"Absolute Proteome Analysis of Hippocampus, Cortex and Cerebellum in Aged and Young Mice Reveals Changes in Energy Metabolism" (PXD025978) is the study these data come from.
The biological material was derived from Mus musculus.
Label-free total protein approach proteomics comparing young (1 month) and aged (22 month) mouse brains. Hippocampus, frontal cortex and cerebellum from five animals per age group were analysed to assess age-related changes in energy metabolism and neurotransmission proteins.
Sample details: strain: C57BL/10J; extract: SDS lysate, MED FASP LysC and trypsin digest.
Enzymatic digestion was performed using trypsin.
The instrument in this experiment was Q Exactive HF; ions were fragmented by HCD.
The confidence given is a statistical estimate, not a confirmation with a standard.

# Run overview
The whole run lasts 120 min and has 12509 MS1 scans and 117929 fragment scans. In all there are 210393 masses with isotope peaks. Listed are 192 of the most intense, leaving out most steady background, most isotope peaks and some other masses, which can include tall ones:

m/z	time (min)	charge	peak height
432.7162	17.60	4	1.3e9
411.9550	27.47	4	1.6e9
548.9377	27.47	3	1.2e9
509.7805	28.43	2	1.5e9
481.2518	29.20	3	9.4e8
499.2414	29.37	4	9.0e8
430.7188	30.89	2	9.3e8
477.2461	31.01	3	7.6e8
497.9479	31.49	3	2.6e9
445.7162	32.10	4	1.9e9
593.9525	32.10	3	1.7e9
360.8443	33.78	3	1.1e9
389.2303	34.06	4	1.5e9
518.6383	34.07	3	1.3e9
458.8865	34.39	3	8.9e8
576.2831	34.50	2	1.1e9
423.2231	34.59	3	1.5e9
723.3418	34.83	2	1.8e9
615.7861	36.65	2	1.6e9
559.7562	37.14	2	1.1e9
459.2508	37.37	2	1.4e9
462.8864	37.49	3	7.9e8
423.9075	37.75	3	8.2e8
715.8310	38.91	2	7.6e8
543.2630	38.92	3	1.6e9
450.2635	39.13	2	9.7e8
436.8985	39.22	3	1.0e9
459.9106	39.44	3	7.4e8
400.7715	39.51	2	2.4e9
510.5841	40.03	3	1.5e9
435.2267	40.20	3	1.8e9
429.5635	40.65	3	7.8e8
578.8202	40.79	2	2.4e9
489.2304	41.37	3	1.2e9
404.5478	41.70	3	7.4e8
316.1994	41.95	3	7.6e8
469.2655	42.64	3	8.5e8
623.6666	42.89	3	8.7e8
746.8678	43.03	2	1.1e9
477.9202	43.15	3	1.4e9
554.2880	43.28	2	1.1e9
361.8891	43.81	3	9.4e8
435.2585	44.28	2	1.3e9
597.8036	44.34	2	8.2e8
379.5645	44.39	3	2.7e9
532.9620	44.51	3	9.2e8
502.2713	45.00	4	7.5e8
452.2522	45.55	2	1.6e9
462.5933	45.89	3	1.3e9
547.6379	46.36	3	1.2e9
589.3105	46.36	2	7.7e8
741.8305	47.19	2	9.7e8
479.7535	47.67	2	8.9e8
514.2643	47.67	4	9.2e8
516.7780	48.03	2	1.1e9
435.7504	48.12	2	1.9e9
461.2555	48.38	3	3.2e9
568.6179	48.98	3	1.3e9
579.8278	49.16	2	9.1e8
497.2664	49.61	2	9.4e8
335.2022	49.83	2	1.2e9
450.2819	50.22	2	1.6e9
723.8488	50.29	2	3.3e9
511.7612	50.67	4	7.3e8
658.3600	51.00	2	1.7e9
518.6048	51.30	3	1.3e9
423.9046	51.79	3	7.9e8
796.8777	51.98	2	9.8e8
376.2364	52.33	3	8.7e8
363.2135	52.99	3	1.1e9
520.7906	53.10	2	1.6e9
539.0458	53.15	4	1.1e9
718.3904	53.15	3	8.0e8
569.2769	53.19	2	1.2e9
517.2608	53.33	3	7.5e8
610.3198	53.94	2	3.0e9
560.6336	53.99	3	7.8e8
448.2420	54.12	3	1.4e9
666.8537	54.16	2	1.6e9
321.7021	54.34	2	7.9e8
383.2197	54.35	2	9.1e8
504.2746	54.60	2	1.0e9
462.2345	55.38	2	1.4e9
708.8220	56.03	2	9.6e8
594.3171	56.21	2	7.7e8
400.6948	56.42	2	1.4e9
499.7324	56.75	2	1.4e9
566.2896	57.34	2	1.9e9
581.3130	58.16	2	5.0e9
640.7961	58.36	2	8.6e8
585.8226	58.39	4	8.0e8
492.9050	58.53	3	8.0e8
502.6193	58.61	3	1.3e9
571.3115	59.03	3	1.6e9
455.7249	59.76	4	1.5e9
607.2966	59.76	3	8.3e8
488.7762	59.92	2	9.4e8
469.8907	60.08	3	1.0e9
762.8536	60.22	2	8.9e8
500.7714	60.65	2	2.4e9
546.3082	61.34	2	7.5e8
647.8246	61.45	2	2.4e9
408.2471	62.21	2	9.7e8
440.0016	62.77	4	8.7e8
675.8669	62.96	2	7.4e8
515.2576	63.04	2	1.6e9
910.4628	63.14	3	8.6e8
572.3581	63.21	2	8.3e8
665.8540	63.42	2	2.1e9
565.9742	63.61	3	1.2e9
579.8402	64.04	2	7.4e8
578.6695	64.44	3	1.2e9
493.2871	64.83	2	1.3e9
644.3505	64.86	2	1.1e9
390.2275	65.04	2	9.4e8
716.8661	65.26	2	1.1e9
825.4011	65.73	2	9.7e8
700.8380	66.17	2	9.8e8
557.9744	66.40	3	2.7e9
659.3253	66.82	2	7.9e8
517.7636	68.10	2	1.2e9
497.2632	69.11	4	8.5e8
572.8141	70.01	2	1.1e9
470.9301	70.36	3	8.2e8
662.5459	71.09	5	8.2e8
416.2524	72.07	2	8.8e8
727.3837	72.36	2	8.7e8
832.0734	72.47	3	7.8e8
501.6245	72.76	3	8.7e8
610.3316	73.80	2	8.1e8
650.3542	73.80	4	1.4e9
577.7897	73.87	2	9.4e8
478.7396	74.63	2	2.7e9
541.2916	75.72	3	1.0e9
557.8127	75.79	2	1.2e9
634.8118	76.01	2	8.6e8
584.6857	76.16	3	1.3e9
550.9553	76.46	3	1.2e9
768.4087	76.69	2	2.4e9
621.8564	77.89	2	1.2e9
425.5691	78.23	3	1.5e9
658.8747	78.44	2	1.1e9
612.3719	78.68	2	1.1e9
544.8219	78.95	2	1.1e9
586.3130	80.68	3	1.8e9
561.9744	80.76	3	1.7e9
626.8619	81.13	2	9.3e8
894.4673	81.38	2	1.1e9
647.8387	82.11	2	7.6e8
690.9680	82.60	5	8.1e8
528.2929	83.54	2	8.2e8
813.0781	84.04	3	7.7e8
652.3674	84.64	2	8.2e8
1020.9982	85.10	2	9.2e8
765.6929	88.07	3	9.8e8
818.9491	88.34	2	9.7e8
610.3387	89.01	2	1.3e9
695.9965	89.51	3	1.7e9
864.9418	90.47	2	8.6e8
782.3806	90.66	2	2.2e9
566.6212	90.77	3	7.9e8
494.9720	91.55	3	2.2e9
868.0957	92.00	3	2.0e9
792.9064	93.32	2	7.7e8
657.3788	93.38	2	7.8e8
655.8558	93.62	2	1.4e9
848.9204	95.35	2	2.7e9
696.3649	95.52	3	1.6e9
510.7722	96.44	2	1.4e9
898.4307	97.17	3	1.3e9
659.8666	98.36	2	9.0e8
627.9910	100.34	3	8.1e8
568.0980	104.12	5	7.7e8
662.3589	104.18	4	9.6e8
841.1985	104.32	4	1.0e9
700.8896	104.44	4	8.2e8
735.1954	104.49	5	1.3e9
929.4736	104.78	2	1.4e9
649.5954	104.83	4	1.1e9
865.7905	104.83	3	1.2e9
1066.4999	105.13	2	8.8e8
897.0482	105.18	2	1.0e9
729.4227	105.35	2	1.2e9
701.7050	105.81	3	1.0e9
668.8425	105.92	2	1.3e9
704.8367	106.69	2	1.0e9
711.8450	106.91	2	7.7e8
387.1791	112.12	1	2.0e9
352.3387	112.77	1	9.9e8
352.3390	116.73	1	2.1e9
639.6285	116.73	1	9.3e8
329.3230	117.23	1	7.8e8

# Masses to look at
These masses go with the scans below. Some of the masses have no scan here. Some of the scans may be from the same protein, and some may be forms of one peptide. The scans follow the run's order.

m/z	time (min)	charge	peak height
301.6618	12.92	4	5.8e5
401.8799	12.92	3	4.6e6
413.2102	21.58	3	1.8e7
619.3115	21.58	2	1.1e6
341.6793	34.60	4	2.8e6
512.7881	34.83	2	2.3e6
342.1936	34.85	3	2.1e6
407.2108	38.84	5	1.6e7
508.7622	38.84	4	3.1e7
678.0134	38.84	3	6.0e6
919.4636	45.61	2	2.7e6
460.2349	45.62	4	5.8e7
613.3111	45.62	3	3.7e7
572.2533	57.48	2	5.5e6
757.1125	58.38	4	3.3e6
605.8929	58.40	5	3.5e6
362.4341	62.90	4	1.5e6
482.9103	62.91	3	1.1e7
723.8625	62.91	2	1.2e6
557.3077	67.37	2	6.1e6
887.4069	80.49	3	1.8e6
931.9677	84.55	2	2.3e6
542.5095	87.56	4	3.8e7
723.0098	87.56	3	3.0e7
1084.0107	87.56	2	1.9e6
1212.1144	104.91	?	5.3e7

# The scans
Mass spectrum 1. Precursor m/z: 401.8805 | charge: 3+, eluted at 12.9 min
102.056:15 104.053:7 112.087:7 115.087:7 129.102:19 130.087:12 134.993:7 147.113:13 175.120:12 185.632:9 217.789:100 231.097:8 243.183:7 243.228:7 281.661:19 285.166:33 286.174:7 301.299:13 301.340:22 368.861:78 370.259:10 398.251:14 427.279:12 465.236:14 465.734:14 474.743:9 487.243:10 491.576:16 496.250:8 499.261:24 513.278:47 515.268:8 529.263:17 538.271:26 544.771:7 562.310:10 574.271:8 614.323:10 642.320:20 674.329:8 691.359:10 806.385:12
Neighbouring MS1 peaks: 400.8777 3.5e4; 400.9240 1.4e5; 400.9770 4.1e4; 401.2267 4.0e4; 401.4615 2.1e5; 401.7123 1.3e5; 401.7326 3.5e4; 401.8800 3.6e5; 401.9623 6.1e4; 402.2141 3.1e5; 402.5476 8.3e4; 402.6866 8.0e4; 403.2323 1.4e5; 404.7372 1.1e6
Peaks accounted for: y1 at 147.113 | y4 at 562.310 | y4 2+ at 281.661 | y5 at 691.359 | y6 at 806.385 | b2 at 285.166 | b3 at 398.251 | b4 at 513.278 | b5 at 642.320 | b7 2+ at 465.236 | b8 2+ at 529.263 | y1-H2O at 129.102 | y1-NH3 at 130.087 | y5-NH3 at 674.329 | y8-H2O 2+ at 515.268 | b4-NH3 at 496.250 | a3 at 370.259 | a5 at 614.323 | imm E at 102.056 | imm M at 104.053 | imm R-NH3 at 112.087 | b7 2+ M+1 at 465.734
Possible peptides: {"RQLDEMRQK": "99%"}
From: Phosphatidylinositol transfer protein alpha isoform (Pitpna, P53810)

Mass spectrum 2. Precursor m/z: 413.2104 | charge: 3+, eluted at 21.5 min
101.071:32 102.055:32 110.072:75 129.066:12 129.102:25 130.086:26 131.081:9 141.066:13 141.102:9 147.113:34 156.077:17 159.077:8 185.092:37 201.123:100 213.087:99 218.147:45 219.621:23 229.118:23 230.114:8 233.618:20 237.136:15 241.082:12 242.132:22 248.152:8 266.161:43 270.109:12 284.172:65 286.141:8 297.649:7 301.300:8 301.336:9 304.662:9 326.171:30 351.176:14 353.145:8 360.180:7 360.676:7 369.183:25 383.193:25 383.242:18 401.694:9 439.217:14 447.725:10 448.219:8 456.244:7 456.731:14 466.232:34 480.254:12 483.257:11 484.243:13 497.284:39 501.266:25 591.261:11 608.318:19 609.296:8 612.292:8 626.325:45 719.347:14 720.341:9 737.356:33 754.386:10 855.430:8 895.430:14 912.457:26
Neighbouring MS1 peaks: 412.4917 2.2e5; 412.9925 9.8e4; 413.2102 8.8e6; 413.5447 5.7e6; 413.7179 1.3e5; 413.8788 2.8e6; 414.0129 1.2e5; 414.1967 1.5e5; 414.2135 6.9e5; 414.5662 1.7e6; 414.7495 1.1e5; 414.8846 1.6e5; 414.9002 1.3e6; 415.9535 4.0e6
Peaks accounted for: y1 at 147.113 | y2 at 284.172 | y3 at 383.242 | y4 at 497.284 | y5 at 626.325 | y6 at 754.386 | y7 at 855.430 | y8 at 912.457 | y8 2+ at 456.731 | b2 at 213.087 | b3 at 326.171 | b4 at 383.193 | b5 at 484.243 | y1-H2O at 129.102 | y1-NH3 at 130.086 | y2-H2O at 266.161 | y4-NH3 at 480.254 | y5-H2O at 608.318 | y5-NH3 at 609.296 | y5-H2O 2+ at 304.662 | y6-NH3 at 737.356 | y6-NH3 2+ at 369.183 | y8-NH3 at 895.430 | y8-H2O 2+ at 447.725 | y8-NH3 2+ at 448.219 | b5-H2O at 466.232 | a2 at 185.092 | a5 at 456.244 | internal GT-CO at 131.081 | internal GT-H2O at 141.066 | internal GT at 159.077 | internal DL-CO at 201.123 | internal DL at 229.118 | internal TQ at 230.114 | internal VH at 237.136 | internal DLG at 286.141 | internal NVH at 351.176 | imm Q at 101.071 | imm E at 102.055 | imm H at 110.072
Possible peptides: {"PDLGTQENVHK": "99%"}
From: Phosphatidylinositol transfer protein alpha isoform (Pitpna, P53810)

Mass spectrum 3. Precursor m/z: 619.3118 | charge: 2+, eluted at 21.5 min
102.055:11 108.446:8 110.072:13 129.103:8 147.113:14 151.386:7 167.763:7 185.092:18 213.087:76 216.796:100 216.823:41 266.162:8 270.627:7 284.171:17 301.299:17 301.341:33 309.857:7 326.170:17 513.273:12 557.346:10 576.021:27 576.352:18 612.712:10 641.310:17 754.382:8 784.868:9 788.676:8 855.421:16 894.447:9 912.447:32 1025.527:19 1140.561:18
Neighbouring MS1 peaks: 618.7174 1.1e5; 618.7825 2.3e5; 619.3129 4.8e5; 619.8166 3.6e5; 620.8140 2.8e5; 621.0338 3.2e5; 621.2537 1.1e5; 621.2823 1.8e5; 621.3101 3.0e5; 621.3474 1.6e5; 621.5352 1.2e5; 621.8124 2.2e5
Same neutral mass as scan 2, in a different charge state and at about the same time. Recurring here: that scan's b2, b3, y1, y2, y6, y7 and y8.
Peaks accounted for: y1 at 147.113 | y2 at 284.171 | y6 at 754.382 | y7 at 855.421 | y8 at 912.447 | y9 at 1025.527 | y9 2+ at 513.273 | y10 at 1140.561 | b2 at 213.087 | b3 at 326.170 | y1-H2O at 129.103 | y2-H2O at 266.162 | y8-H2O at 894.447 | a2 at 185.092 | imm E at 102.055 | imm H at 110.072
Possible peptides: {"PDLGTQENVHK": "99%"}
From: Phosphatidylinositol transfer protein alpha isoform (Pitpna, P53810)

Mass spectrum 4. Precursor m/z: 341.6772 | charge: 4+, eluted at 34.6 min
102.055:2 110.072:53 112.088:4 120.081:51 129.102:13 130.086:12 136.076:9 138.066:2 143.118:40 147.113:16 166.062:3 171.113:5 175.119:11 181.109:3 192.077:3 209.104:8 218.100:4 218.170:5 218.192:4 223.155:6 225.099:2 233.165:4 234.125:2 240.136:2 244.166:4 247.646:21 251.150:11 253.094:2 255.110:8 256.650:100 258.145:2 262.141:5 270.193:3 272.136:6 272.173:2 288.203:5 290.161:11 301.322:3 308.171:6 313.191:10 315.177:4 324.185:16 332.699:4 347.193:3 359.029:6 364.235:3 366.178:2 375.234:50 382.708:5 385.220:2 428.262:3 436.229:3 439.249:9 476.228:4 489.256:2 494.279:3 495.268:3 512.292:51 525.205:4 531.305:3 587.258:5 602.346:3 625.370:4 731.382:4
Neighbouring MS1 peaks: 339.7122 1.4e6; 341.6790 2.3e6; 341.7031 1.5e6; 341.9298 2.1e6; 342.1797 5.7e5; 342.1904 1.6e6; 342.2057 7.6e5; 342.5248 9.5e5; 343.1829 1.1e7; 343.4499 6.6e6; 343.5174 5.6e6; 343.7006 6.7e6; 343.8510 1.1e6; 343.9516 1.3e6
Peaks accounted for: y1 at 147.113 | y2 at 262.141 | y4 at 512.292 | y5 at 625.370 | y5 2+ at 313.191 | y1-H2O at 129.102 | y1-NH3 at 130.086 | y4-H2O at 494.279 | internal ILH at 364.235 | internal HID at 366.178 | imm H at 110.072
Possible peptides: {"TAHDSNILHIDK": "85%"}
From: WD repeat-containing protein 41 (Wdr41, Q3UDP0)

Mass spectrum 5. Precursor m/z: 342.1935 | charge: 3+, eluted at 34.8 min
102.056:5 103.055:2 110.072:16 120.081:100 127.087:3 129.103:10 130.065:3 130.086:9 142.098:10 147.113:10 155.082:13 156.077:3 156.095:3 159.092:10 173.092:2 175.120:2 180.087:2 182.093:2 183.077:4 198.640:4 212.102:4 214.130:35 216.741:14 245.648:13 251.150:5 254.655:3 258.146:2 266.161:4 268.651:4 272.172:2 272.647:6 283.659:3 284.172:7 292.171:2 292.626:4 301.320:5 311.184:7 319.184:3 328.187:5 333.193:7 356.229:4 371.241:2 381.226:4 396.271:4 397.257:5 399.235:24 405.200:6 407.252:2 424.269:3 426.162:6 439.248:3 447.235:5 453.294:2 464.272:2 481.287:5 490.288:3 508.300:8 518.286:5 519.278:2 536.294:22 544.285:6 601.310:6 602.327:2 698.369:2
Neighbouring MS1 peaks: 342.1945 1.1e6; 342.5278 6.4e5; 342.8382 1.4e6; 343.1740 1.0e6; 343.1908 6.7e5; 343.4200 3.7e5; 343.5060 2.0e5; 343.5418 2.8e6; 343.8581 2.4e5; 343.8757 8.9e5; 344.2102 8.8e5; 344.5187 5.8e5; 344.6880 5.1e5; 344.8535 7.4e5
Peaks accounted for: y1 at 147.113 | y2 at 333.193 | y3 at 447.235 | y4 at 544.285 | y4 2+ at 272.647 | y5 at 601.310 | b2 at 214.130 | b3 at 311.184 | b3 2+ at 156.095 | b4 at 424.269 | b5 at 481.287 | y1-H2O at 129.103 | y1-NH3 at 130.086 | a4 at 396.271 | a5 at 453.294 | imm W at 159.092
Possible peptides: {"RGPLGPNWK": "99%"}
From: Phosphatidylinositol transfer protein alpha isoform (Pitpna, P53810) (or a close relative)

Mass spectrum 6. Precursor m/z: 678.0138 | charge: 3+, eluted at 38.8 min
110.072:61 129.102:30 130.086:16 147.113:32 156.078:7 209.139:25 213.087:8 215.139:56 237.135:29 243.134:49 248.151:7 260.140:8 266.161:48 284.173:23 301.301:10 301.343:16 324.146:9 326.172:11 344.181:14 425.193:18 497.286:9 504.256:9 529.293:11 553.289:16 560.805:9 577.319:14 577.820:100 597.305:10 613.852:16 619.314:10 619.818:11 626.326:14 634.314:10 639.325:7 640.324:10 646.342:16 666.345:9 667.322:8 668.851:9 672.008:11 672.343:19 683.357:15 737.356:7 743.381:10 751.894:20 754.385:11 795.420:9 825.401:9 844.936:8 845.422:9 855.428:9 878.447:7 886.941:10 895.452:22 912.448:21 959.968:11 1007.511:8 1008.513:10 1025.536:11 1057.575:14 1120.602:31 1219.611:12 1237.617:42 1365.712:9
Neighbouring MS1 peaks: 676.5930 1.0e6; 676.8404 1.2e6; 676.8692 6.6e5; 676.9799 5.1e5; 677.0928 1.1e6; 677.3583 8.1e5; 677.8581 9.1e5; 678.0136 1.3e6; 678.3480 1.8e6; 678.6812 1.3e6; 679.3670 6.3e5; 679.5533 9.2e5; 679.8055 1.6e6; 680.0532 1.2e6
Against scan 2, the neutral mass is about 794.41 Da heavier. The peaks in common include that scan's y1, y2, y4, y5, y6, y7 and y8. Moved by the same mass: scan 2's b2 to 1007.511 (b8 here).
Peaks accounted for: y1 at 147.113 | y2 at 284.173 | y4 at 497.286 | y5 at 626.326 | y6 at 754.385 | y7 at 855.428 | y8 at 912.448 | y9 at 1025.536 | y11 at 1237.617 | y11 2+ at 619.314 | y12 at 1365.712 | y12 2+ at 683.357 | y13 2+ at 751.894 | y14 2+ at 844.936 | y15 2+ at 895.452 | y15 3+ at 597.305 | y16 2+ at 959.968 | y16 3+ at 640.324 | b2 at 243.134 | b3 at 344.181 | b5 at 667.322 | b6 at 795.420 | b8 at 1007.511 | b8 2+ at 504.256 | b14 2+ at 825.401 | y1-H2O at 129.102 | y1-NH3 at 130.086 | y2-H2O at 266.161 | y6-NH3 at 737.356 | y9-NH3 at 1008.513 | y11-H2O at 1219.611 | y13-NH3 2+ at 743.381 | y15-NH3 2+ at 886.941 | b3-H2O at 326.172 | a2 at 215.139 | a5 at 639.325 | p-H2O 3+ at 672.008 | p-NH3 3+ at 672.343 | internal VH-CO at 209.139 | internal PD at 213.087 | internal VH at 237.135 | internal WH at 324.146 | internal TWH at 425.193 | internal TWHK at 553.289 | imm H at 110.072 | y11 2+ M+1 at 619.818
Possible peptides: {"IETWHKPDLGTQENVHK": "99%"}
From: Phosphatidylinositol transfer protein alpha isoform (Pitpna, P53810)

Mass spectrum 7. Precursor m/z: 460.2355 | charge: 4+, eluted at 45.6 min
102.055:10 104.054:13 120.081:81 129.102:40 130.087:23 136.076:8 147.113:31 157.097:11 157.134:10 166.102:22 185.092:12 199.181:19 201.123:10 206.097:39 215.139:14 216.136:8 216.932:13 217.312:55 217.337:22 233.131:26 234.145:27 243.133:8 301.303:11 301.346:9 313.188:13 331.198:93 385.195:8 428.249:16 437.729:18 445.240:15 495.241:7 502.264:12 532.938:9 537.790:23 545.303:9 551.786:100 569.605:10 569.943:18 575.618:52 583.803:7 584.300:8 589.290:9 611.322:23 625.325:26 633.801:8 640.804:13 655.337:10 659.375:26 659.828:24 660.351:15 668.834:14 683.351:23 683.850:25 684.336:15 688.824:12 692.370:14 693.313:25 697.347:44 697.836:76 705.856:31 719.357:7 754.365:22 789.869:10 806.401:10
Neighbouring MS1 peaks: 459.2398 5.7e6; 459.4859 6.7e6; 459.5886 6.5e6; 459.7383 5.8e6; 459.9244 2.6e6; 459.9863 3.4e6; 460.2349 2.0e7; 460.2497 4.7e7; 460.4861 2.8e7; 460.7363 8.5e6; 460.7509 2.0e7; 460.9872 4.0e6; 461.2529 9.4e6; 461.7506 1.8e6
Peaks accounted for: y1 at 147.113 | y2 at 234.145 | y3 at 331.198 | y3 2+ at 166.102 | y4 at 445.240 | y5 at 502.264 | y6 at 589.290 | y15 3+ at 575.618 | b2 at 243.133 | b7 2+ at 437.729 | b9 2+ at 551.786 | b10 2+ at 625.325 | b11 2+ at 668.834 | b12 2+ at 697.347 | b13 2+ at 754.365 | y1-H2O at 129.102 | y1-NH3 at 130.087 | y2-H2O at 216.136 | y3-H2O at 313.188 | y3-H2O 2+ at 157.097 | b11-H2O 2+ at 659.828 | a2 at 215.139 | internal PS at 185.092 | imm E at 102.055 | imm F at 120.081
Possible peptides: {"LERFGDRVEFSGNPSK": "99%"}
From: Sodium channel regulatory subunit beta-2 (Scn2b, Q56A07)

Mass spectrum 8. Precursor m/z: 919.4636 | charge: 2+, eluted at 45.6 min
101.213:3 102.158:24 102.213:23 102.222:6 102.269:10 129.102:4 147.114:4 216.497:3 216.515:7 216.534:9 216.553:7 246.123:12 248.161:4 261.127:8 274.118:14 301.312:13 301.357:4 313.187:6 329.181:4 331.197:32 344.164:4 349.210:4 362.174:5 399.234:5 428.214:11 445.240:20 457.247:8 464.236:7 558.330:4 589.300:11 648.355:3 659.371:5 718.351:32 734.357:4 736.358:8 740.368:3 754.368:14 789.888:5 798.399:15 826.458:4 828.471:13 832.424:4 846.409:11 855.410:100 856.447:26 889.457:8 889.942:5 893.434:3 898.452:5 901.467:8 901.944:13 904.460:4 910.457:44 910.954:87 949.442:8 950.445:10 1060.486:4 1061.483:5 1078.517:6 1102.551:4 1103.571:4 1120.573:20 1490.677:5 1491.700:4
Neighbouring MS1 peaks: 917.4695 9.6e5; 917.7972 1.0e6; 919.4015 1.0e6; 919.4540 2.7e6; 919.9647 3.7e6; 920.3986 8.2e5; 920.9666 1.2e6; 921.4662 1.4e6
Same neutral mass as scan 7, at another charge and at about the same time. The peaks in common include scan 7's b13 2+, y1, y3, y4 and y6.
Peaks accounted for: y1 at 147.114 | y3 at 331.197 | y4 at 445.240 | y6 at 589.300 | y7 at 736.358 | y10 at 1120.573 | y14 2+ at 798.399 | b3 at 399.234 | b6 at 718.351 | b13 2+ at 754.368 | b15 2+ at 846.409 | y1-H2O at 129.102 | y3-H2O at 313.187 | y4-NH3 at 428.214 | y14-NH3 2+ at 789.888 | b7-H2O at 856.447 | p-H2O 2+ at 910.457 | p-NH3 2+ at 910.954
Possible peptides: {"LERFGDRVEFSGNPSK": "99%"}
From: Sodium channel regulatory subunit beta-2 (Scn2b, Q56A07)
Probable co-eluting peptide: SWEDNQQGDEALDTTK, charge 2, m/z 918.90; its peaks: y2 at 248.161 | b2 at 274.118 | y3 at 349.210 | y4 at 464.236 | y6 at 648.355 | y9 at 949.442

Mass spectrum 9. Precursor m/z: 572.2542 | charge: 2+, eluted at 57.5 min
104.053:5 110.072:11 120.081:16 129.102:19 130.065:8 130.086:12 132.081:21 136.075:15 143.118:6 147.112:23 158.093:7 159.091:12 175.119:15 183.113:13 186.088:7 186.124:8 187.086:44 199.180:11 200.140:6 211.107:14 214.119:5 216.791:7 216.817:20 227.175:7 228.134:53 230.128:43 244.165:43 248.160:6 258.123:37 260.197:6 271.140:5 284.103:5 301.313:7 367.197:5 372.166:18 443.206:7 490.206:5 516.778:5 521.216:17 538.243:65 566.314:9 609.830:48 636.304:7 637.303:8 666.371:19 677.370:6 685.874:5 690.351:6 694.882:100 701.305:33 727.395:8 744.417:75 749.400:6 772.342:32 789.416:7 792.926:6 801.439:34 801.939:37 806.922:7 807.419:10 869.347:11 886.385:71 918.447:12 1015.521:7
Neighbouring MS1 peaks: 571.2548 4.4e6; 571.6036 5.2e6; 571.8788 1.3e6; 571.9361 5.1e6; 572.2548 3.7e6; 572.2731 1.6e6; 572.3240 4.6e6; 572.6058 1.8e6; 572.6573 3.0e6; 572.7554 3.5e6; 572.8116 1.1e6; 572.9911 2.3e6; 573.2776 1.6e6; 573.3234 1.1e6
Peaks accounted for: y1 at 175.119 | y4 at 538.243 | y5 at 701.305 | y6 at 772.342 | y7 at 886.385 | b2 at 258.123 | b3 at 372.166 | b4 at 443.206 | y1-NH3 at 158.093 | y4-NH3 at 521.216 | a2 at 230.128 | imm Y at 136.075 | imm W at 159.091
Possible peptides: {"AWNAYPYCR": "99%"}
From: Phosphatidylinositol transfer protein alpha isoform (Pitpna, P53810) (or a close relative)

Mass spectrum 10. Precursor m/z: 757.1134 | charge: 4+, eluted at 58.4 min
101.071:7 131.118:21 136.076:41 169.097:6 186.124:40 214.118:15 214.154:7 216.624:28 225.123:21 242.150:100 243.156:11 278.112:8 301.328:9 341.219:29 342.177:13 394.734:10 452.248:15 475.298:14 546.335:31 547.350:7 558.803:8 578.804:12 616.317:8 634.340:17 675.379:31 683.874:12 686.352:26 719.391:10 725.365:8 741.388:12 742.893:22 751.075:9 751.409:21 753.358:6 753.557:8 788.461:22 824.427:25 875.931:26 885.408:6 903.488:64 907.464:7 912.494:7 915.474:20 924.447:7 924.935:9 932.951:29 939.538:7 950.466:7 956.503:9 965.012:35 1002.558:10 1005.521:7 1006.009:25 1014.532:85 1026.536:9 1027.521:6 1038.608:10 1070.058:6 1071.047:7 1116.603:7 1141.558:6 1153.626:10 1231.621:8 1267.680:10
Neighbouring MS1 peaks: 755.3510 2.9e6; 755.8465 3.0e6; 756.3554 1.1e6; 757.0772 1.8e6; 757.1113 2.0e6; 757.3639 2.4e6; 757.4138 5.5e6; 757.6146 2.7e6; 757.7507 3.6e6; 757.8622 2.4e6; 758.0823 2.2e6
Peaks accounted for: y10 2+ at 578.804 | y12 2+ at 686.352 | y13 2+ at 742.893 | y14 2+ at 824.427 | y15 2+ at 875.931 | y16 2+ at 932.951 | b2 at 214.118 | b3 at 342.177 | y16-NH3 2+ at 924.447 | a2 at 186.124 | imm Q at 101.071 | imm Y at 136.076
Possible peptides: {"NVQLEDEGIYNCYITNPPDRHRGHGK": "90%"}
From: Sodium channel regulatory subunit beta-2 (Scn2b, Q56A07)
Probable co-eluting peptide: LQVVGRAGTGVDNVDLEAATRK, charge 3, m/z 757.08; its peaks: b2 at 242.150 | b3 at 341.219 | y4 at 475.298 | y5 at 546.335 | y6 at 675.379 | y7 at 788.461 | y8 at 903.488 | b10 at 939.538 | y9 at 1002.558 | b11 at 1038.608 | y10 at 1116.603 | b12 at 1153.626 | y11 at 1231.621 | b13 at 1267.680

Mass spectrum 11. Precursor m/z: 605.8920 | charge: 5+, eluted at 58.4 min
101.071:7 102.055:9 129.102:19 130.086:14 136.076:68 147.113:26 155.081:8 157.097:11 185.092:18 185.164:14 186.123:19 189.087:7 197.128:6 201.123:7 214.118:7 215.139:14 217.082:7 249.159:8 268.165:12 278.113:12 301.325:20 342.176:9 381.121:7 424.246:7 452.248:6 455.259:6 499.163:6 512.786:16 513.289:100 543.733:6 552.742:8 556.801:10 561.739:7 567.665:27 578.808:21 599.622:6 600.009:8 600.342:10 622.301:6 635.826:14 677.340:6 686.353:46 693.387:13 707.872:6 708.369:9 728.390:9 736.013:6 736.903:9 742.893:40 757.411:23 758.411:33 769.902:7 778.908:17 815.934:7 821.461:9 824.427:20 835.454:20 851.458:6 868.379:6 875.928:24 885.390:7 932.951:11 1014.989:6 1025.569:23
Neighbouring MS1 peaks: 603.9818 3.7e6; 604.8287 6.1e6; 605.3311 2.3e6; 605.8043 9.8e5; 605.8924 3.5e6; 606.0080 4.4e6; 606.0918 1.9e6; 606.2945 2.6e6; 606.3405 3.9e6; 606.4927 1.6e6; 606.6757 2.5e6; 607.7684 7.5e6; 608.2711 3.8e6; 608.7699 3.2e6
Same neutral mass as scan 10, at another charge and at about the same time. Shared peaks include that scan's b2, b3, y10 2+, y12 2+, y13 2+, y14 2+, y15 2+ and y16 2+.
Peaks accounted for: y1 at 147.113 | y7 2+ at 424.246 | y10 2+ at 578.808 | y11 2+ at 635.826 | y12 2+ at 686.353 | y13 2+ at 742.893 | y14 2+ at 824.427 | y15 2+ at 875.928 | y16 2+ at 932.951 | y16 3+ at 622.301 | b2 at 214.118 | b3 at 342.176 | b4 at 455.259 | b8 at 885.390 | y1-H2O at 129.102 | y1-NH3 at 130.086 | y12-H2O 2+ at 677.340 | a2 at 186.123 | internal YNC at 381.121 | imm Q at 101.071 | imm E at 102.055 | imm Y at 136.076
Possible peptides: {"NVQLEDEGIYNCYITNPPDRHRGHGK": "99%"}
From: Sodium channel regulatory subunit beta-2 (Scn2b, Q56A07)

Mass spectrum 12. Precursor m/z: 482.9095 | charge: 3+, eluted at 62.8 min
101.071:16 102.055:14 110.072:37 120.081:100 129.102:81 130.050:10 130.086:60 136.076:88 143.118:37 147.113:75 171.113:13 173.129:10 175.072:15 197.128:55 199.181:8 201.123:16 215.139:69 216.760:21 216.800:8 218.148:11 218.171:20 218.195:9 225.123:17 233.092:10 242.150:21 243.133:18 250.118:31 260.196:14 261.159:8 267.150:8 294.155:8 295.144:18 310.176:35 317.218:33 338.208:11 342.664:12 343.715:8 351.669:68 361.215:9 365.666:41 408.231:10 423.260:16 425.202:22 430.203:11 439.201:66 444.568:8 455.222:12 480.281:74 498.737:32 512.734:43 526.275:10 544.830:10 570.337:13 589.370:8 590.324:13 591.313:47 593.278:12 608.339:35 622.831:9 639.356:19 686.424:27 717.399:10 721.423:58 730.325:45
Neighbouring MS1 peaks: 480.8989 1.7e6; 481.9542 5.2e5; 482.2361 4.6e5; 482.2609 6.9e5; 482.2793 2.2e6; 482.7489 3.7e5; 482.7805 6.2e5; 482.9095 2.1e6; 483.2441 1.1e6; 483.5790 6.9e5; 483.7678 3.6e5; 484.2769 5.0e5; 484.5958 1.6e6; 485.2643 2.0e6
Peaks accounted for: y1 at 147.113 | y2 at 310.176 | y3 at 423.260 | y5 at 717.399 | y9 2+ at 622.831 | y10 3+ at 444.568 | b4 at 430.203 | b6 at 730.325 | b6 2+ at 365.666 | b7 2+ at 439.201 | b8 2+ at 512.734 | y1-H2O at 129.102 | y1-NH3 at 130.086 | a2 at 175.072 | internal FFL at 408.231 | imm H at 110.072 | imm F at 120.081 | imm Y at 136.076
Possible peptides: {"DSARYHFFLYK": "99%"}
From: Twinfilin-1 (Twf1, Q91YR1)

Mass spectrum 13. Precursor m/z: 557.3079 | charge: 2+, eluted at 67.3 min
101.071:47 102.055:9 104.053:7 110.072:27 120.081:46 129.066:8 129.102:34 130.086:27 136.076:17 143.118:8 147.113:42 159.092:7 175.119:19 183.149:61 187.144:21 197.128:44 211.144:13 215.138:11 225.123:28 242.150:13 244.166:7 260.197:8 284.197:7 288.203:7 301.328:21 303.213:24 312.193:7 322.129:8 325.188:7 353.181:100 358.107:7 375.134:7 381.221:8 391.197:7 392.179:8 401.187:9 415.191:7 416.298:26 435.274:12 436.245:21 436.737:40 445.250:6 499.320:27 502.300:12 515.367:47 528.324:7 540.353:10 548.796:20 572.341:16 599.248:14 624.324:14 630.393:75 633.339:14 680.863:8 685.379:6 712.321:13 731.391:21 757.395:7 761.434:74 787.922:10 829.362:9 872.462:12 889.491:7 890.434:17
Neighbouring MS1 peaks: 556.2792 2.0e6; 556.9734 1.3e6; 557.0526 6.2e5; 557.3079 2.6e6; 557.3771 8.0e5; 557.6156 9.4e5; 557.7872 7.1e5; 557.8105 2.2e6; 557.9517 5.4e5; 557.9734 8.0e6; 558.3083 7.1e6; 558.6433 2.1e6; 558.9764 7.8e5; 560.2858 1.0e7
Peaks accounted for: y1 at 147.113 | y2 at 303.213 | y3 at 416.298 | y4 at 515.367 | y5 at 630.393 | y6 at 761.434 | y6 2+ at 381.221 | y7 at 889.491 | y7 2+ at 445.250 | b2 at 225.123 | b3 at 353.181 | b5 at 599.248 | y1-H2O at 129.102 | y1-NH3 at 130.086 | y7-NH3 at 872.462 | y7-H2O 2+ at 436.245 | y7-NH3 2+ at 436.737 | a2 at 197.128 | a3 at 325.188 | p-NH3 2+ at 548.796 | internal LQ at 242.150 | internal QMD at 375.134 | imm Q at 101.071 | imm M at 104.053
Possible peptides: {"[Gln->pyro-Glu]-QLQMDVIRK": "99%"}
From: Twinfilin-1 (Twf1, Q91YR1)

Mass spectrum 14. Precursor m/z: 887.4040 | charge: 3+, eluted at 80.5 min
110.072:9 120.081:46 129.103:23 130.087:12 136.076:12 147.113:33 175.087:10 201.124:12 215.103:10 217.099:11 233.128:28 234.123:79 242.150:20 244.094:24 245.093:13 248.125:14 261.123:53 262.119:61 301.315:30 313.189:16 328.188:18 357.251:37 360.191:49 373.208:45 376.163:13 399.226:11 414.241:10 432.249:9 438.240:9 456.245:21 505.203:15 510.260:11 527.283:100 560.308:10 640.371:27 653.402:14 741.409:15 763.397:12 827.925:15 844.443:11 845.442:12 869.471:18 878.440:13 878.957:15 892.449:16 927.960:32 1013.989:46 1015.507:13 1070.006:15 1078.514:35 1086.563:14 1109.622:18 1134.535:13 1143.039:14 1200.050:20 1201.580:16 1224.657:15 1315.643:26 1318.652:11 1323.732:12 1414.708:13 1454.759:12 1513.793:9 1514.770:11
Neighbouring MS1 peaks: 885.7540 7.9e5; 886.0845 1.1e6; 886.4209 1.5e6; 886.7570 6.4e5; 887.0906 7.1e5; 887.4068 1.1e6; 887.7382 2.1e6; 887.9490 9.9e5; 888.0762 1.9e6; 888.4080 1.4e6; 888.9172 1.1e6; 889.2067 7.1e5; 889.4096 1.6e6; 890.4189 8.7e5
Peaks accounted for: y1 at 147.113 | y3 at 357.251 | y6 at 653.402 | y9 at 1109.622 | y10 at 1224.657 | y11 at 1323.732 | y12 at 1454.759 | y13 2+ at 763.397 | y14 2+ at 827.925 | y15 2+ at 892.449 | y16 2+ at 927.960 | y18 2+ at 1013.989 | y19 2+ at 1078.514 | y20 2+ at 1143.039 | y21 2+ at 1200.050 | b2 at 262.119 | b3 at 376.163 | b4 at 505.203 | y1-H2O at 129.103 | y1-NH3 at 130.087 | y19-NH3 2+ at 1070.006 | y20-NH3 2+ at 1134.535 | b2-NH3 at 245.093 | a2 at 234.123 | internal VD at 215.103 | internal NE at 244.094 | imm F at 120.081
Possible peptides: {"NFNEEGDAEEAMVDNWRPAQPLK": "99%"}
From: Carbonic anhydrase 2 (Ca2, P00920)

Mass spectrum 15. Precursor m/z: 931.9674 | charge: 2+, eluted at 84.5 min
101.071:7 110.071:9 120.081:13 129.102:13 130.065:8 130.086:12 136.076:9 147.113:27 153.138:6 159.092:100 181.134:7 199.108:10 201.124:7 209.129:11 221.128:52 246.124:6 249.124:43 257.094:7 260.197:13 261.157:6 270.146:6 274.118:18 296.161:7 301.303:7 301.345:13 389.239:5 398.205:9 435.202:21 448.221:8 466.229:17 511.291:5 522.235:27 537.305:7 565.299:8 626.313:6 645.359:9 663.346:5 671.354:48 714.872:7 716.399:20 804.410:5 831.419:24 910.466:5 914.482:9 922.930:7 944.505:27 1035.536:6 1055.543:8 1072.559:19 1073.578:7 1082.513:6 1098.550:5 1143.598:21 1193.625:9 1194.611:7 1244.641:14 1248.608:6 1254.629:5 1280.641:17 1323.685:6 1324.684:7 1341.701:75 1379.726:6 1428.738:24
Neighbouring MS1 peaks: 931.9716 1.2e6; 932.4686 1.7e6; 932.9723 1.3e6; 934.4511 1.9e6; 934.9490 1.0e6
Peaks accounted for: y1 at 147.113 | y2 at 260.197 | y3 at 389.239 | y5 at 645.359 | y6 at 716.399 | y7 at 831.419 | y8 at 944.505 | y9 at 1072.559 | y10 at 1143.598 | y11 at 1244.641 | y12 at 1341.701 | y12 2+ at 671.354 | y13 at 1428.738 | y13 2+ at 714.872 | b2 at 249.124 | b3 at 435.202 | b4 at 522.235 | y1-H2O at 129.102 | y1-NH3 at 130.086 | y9-NH3 at 1055.543 | y12-H2O at 1323.685 | y12-NH3 at 1324.684 | a2 at 221.128 | internal PT at 199.108 | internal WS-CO at 246.124 | internal PTA at 270.146 | internal WS at 274.118 | internal PTAQ at 398.205 | internal PTAQL at 511.291 | internal PTAQLD at 626.313 | imm Q at 101.071 | imm F at 120.081 | imm W at 159.092
Possible peptides: {"TFWSPTAQLDAQQEIK": "99%"}
From: WD repeat-containing protein 41 (Wdr41, Q3UDP0)

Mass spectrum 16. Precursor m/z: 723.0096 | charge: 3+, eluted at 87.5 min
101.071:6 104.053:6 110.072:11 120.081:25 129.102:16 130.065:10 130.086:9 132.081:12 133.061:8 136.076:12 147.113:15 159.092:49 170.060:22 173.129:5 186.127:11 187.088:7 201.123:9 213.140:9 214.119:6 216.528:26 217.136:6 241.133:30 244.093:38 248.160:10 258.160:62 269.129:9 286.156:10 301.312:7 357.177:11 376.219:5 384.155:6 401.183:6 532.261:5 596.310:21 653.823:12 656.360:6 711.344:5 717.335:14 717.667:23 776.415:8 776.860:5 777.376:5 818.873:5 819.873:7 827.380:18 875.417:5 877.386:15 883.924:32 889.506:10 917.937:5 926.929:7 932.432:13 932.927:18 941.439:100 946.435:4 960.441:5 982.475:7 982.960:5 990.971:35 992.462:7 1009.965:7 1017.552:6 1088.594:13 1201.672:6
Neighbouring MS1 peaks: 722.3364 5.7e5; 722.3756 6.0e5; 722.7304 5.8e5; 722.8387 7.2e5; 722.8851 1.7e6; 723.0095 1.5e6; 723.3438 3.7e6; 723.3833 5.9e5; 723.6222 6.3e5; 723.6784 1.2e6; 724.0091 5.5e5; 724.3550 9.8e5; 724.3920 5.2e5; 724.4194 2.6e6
Peaks accounted for: y1 at 147.113 | y2 at 248.160 | y9 2+ at 596.310 | y10 2+ at 653.823 | y11 2+ at 711.344 | y12 2+ at 776.860 | y13 2+ at 827.380 | y14 2+ at 883.924 | y15 2+ at 941.439 | y16 2+ at 990.971 | b2 at 286.156 | b3 at 401.183 | b15 2+ at 960.441 | y1-H2O at 129.102 | y1-NH3 at 130.086 | y13-NH3 2+ at 818.873 | y14-NH3 2+ at 875.417 | y15-H2O 2+ at 932.432 | y15-NH3 2+ at 932.927 | a2 at 258.160 | p-NH3 3+ at 717.335 | imm M at 104.053 | imm W at 159.092 | p-NH3 3+ M+1 at 717.667
Possible peptides: {"WVDLTMDDIRRMEEETK": "99%"}
From: Phosphatidylinositol transfer protein alpha isoform (Pitpna, P53810)
Probable co-eluting peptide: DQIAQLEASLSAAK, charge 2, m/z 722.89; its peaks: b2 at 244.093 | b3 at 357.177 | y4 at 376.219 | y8 at 776.415 | y10 at 1017.552 | y11 at 1088.594 | y12 at 1201.672

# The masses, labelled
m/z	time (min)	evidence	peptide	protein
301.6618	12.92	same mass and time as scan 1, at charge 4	RQLDEMRQK	Pitpna
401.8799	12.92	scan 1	RQLDEMRQK	Pitpna
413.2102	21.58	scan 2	PDLGTQENVHK	Pitpna
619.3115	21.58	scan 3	PDLGTQENVHK	Pitpna
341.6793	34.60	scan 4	TAHDSNILHIDK	Wdr41
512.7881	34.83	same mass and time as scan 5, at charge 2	RGPLGPNWK	Pitpna (or a close relative)
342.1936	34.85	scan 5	RGPLGPNWK	Pitpna (or a close relative)
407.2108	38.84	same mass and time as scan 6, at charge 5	IETWHKPDLGTQENVHK	Pitpna
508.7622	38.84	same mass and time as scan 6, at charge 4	IETWHKPDLGTQENVHK	Pitpna
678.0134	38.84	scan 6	IETWHKPDLGTQENVHK	Pitpna
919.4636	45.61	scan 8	LERFGDRVEFSGNPSK	Scn2b
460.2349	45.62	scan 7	LERFGDRVEFSGNPSK	Scn2b
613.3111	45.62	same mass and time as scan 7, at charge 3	LERFGDRVEFSGNPSK	Scn2b
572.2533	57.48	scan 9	AWNAYPYCR	Pitpna (or a close relative)
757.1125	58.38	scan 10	NVQLEDEGIYNCYITNPPDRHRGHGK	Scn2b
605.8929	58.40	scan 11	NVQLEDEGIYNCYITNPPDRHRGHGK	Scn2b
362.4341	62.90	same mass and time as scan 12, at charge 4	DSARYHFFLYK	Twf1
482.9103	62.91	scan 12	DSARYHFFLYK	Twf1
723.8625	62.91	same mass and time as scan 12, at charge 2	DSARYHFFLYK	Twf1
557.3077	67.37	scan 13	[Gln->pyro-Glu]-QLQMDVIRK	Twf1
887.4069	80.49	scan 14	NFNEEGDAEEAMVDNWRPAQPLK	Ca2
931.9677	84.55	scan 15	TFWSPTAQLDAQQEIK	Wdr41
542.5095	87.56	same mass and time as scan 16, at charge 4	WVDLTMDDIRRMEEETK	Pitpna
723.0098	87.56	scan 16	WVDLTMDDIRRMEEETK	Pitpna
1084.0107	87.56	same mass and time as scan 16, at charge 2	WVDLTMDDIRRMEEETK	Pitpna
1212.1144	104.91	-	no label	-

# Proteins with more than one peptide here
- Scans 1, 2, 3, 5, 6, 9 and 16: 6 peptides of Phosphatidylinositol transfer protein alpha isoform (Pitpna, P53810). These scans cover residues 88-96, 112-128, 171-179 and 236-261 of its 271 residues. 2 of the peptides could also come from a close relative.
- Scans 4 and 15: 2 peptides of WD repeat-containing protein 41 (Wdr41, Q3UDP0). These scans cover residues 261-276 and 320-331 of its 460 residues.
- Scans 7, 8, 10 and 11: 2 peptides of Sodium channel regulatory subunit beta-2 (Scn2b, Q56A07). These scans cover residues 92-107 and 116-141 of its 215 residues.
- Scans 12 and 13: 2 peptides of Twinfilin-1 (Twf1, Q91YR1). These scans cover residues 232-242 and 286-294 of its 350 residues.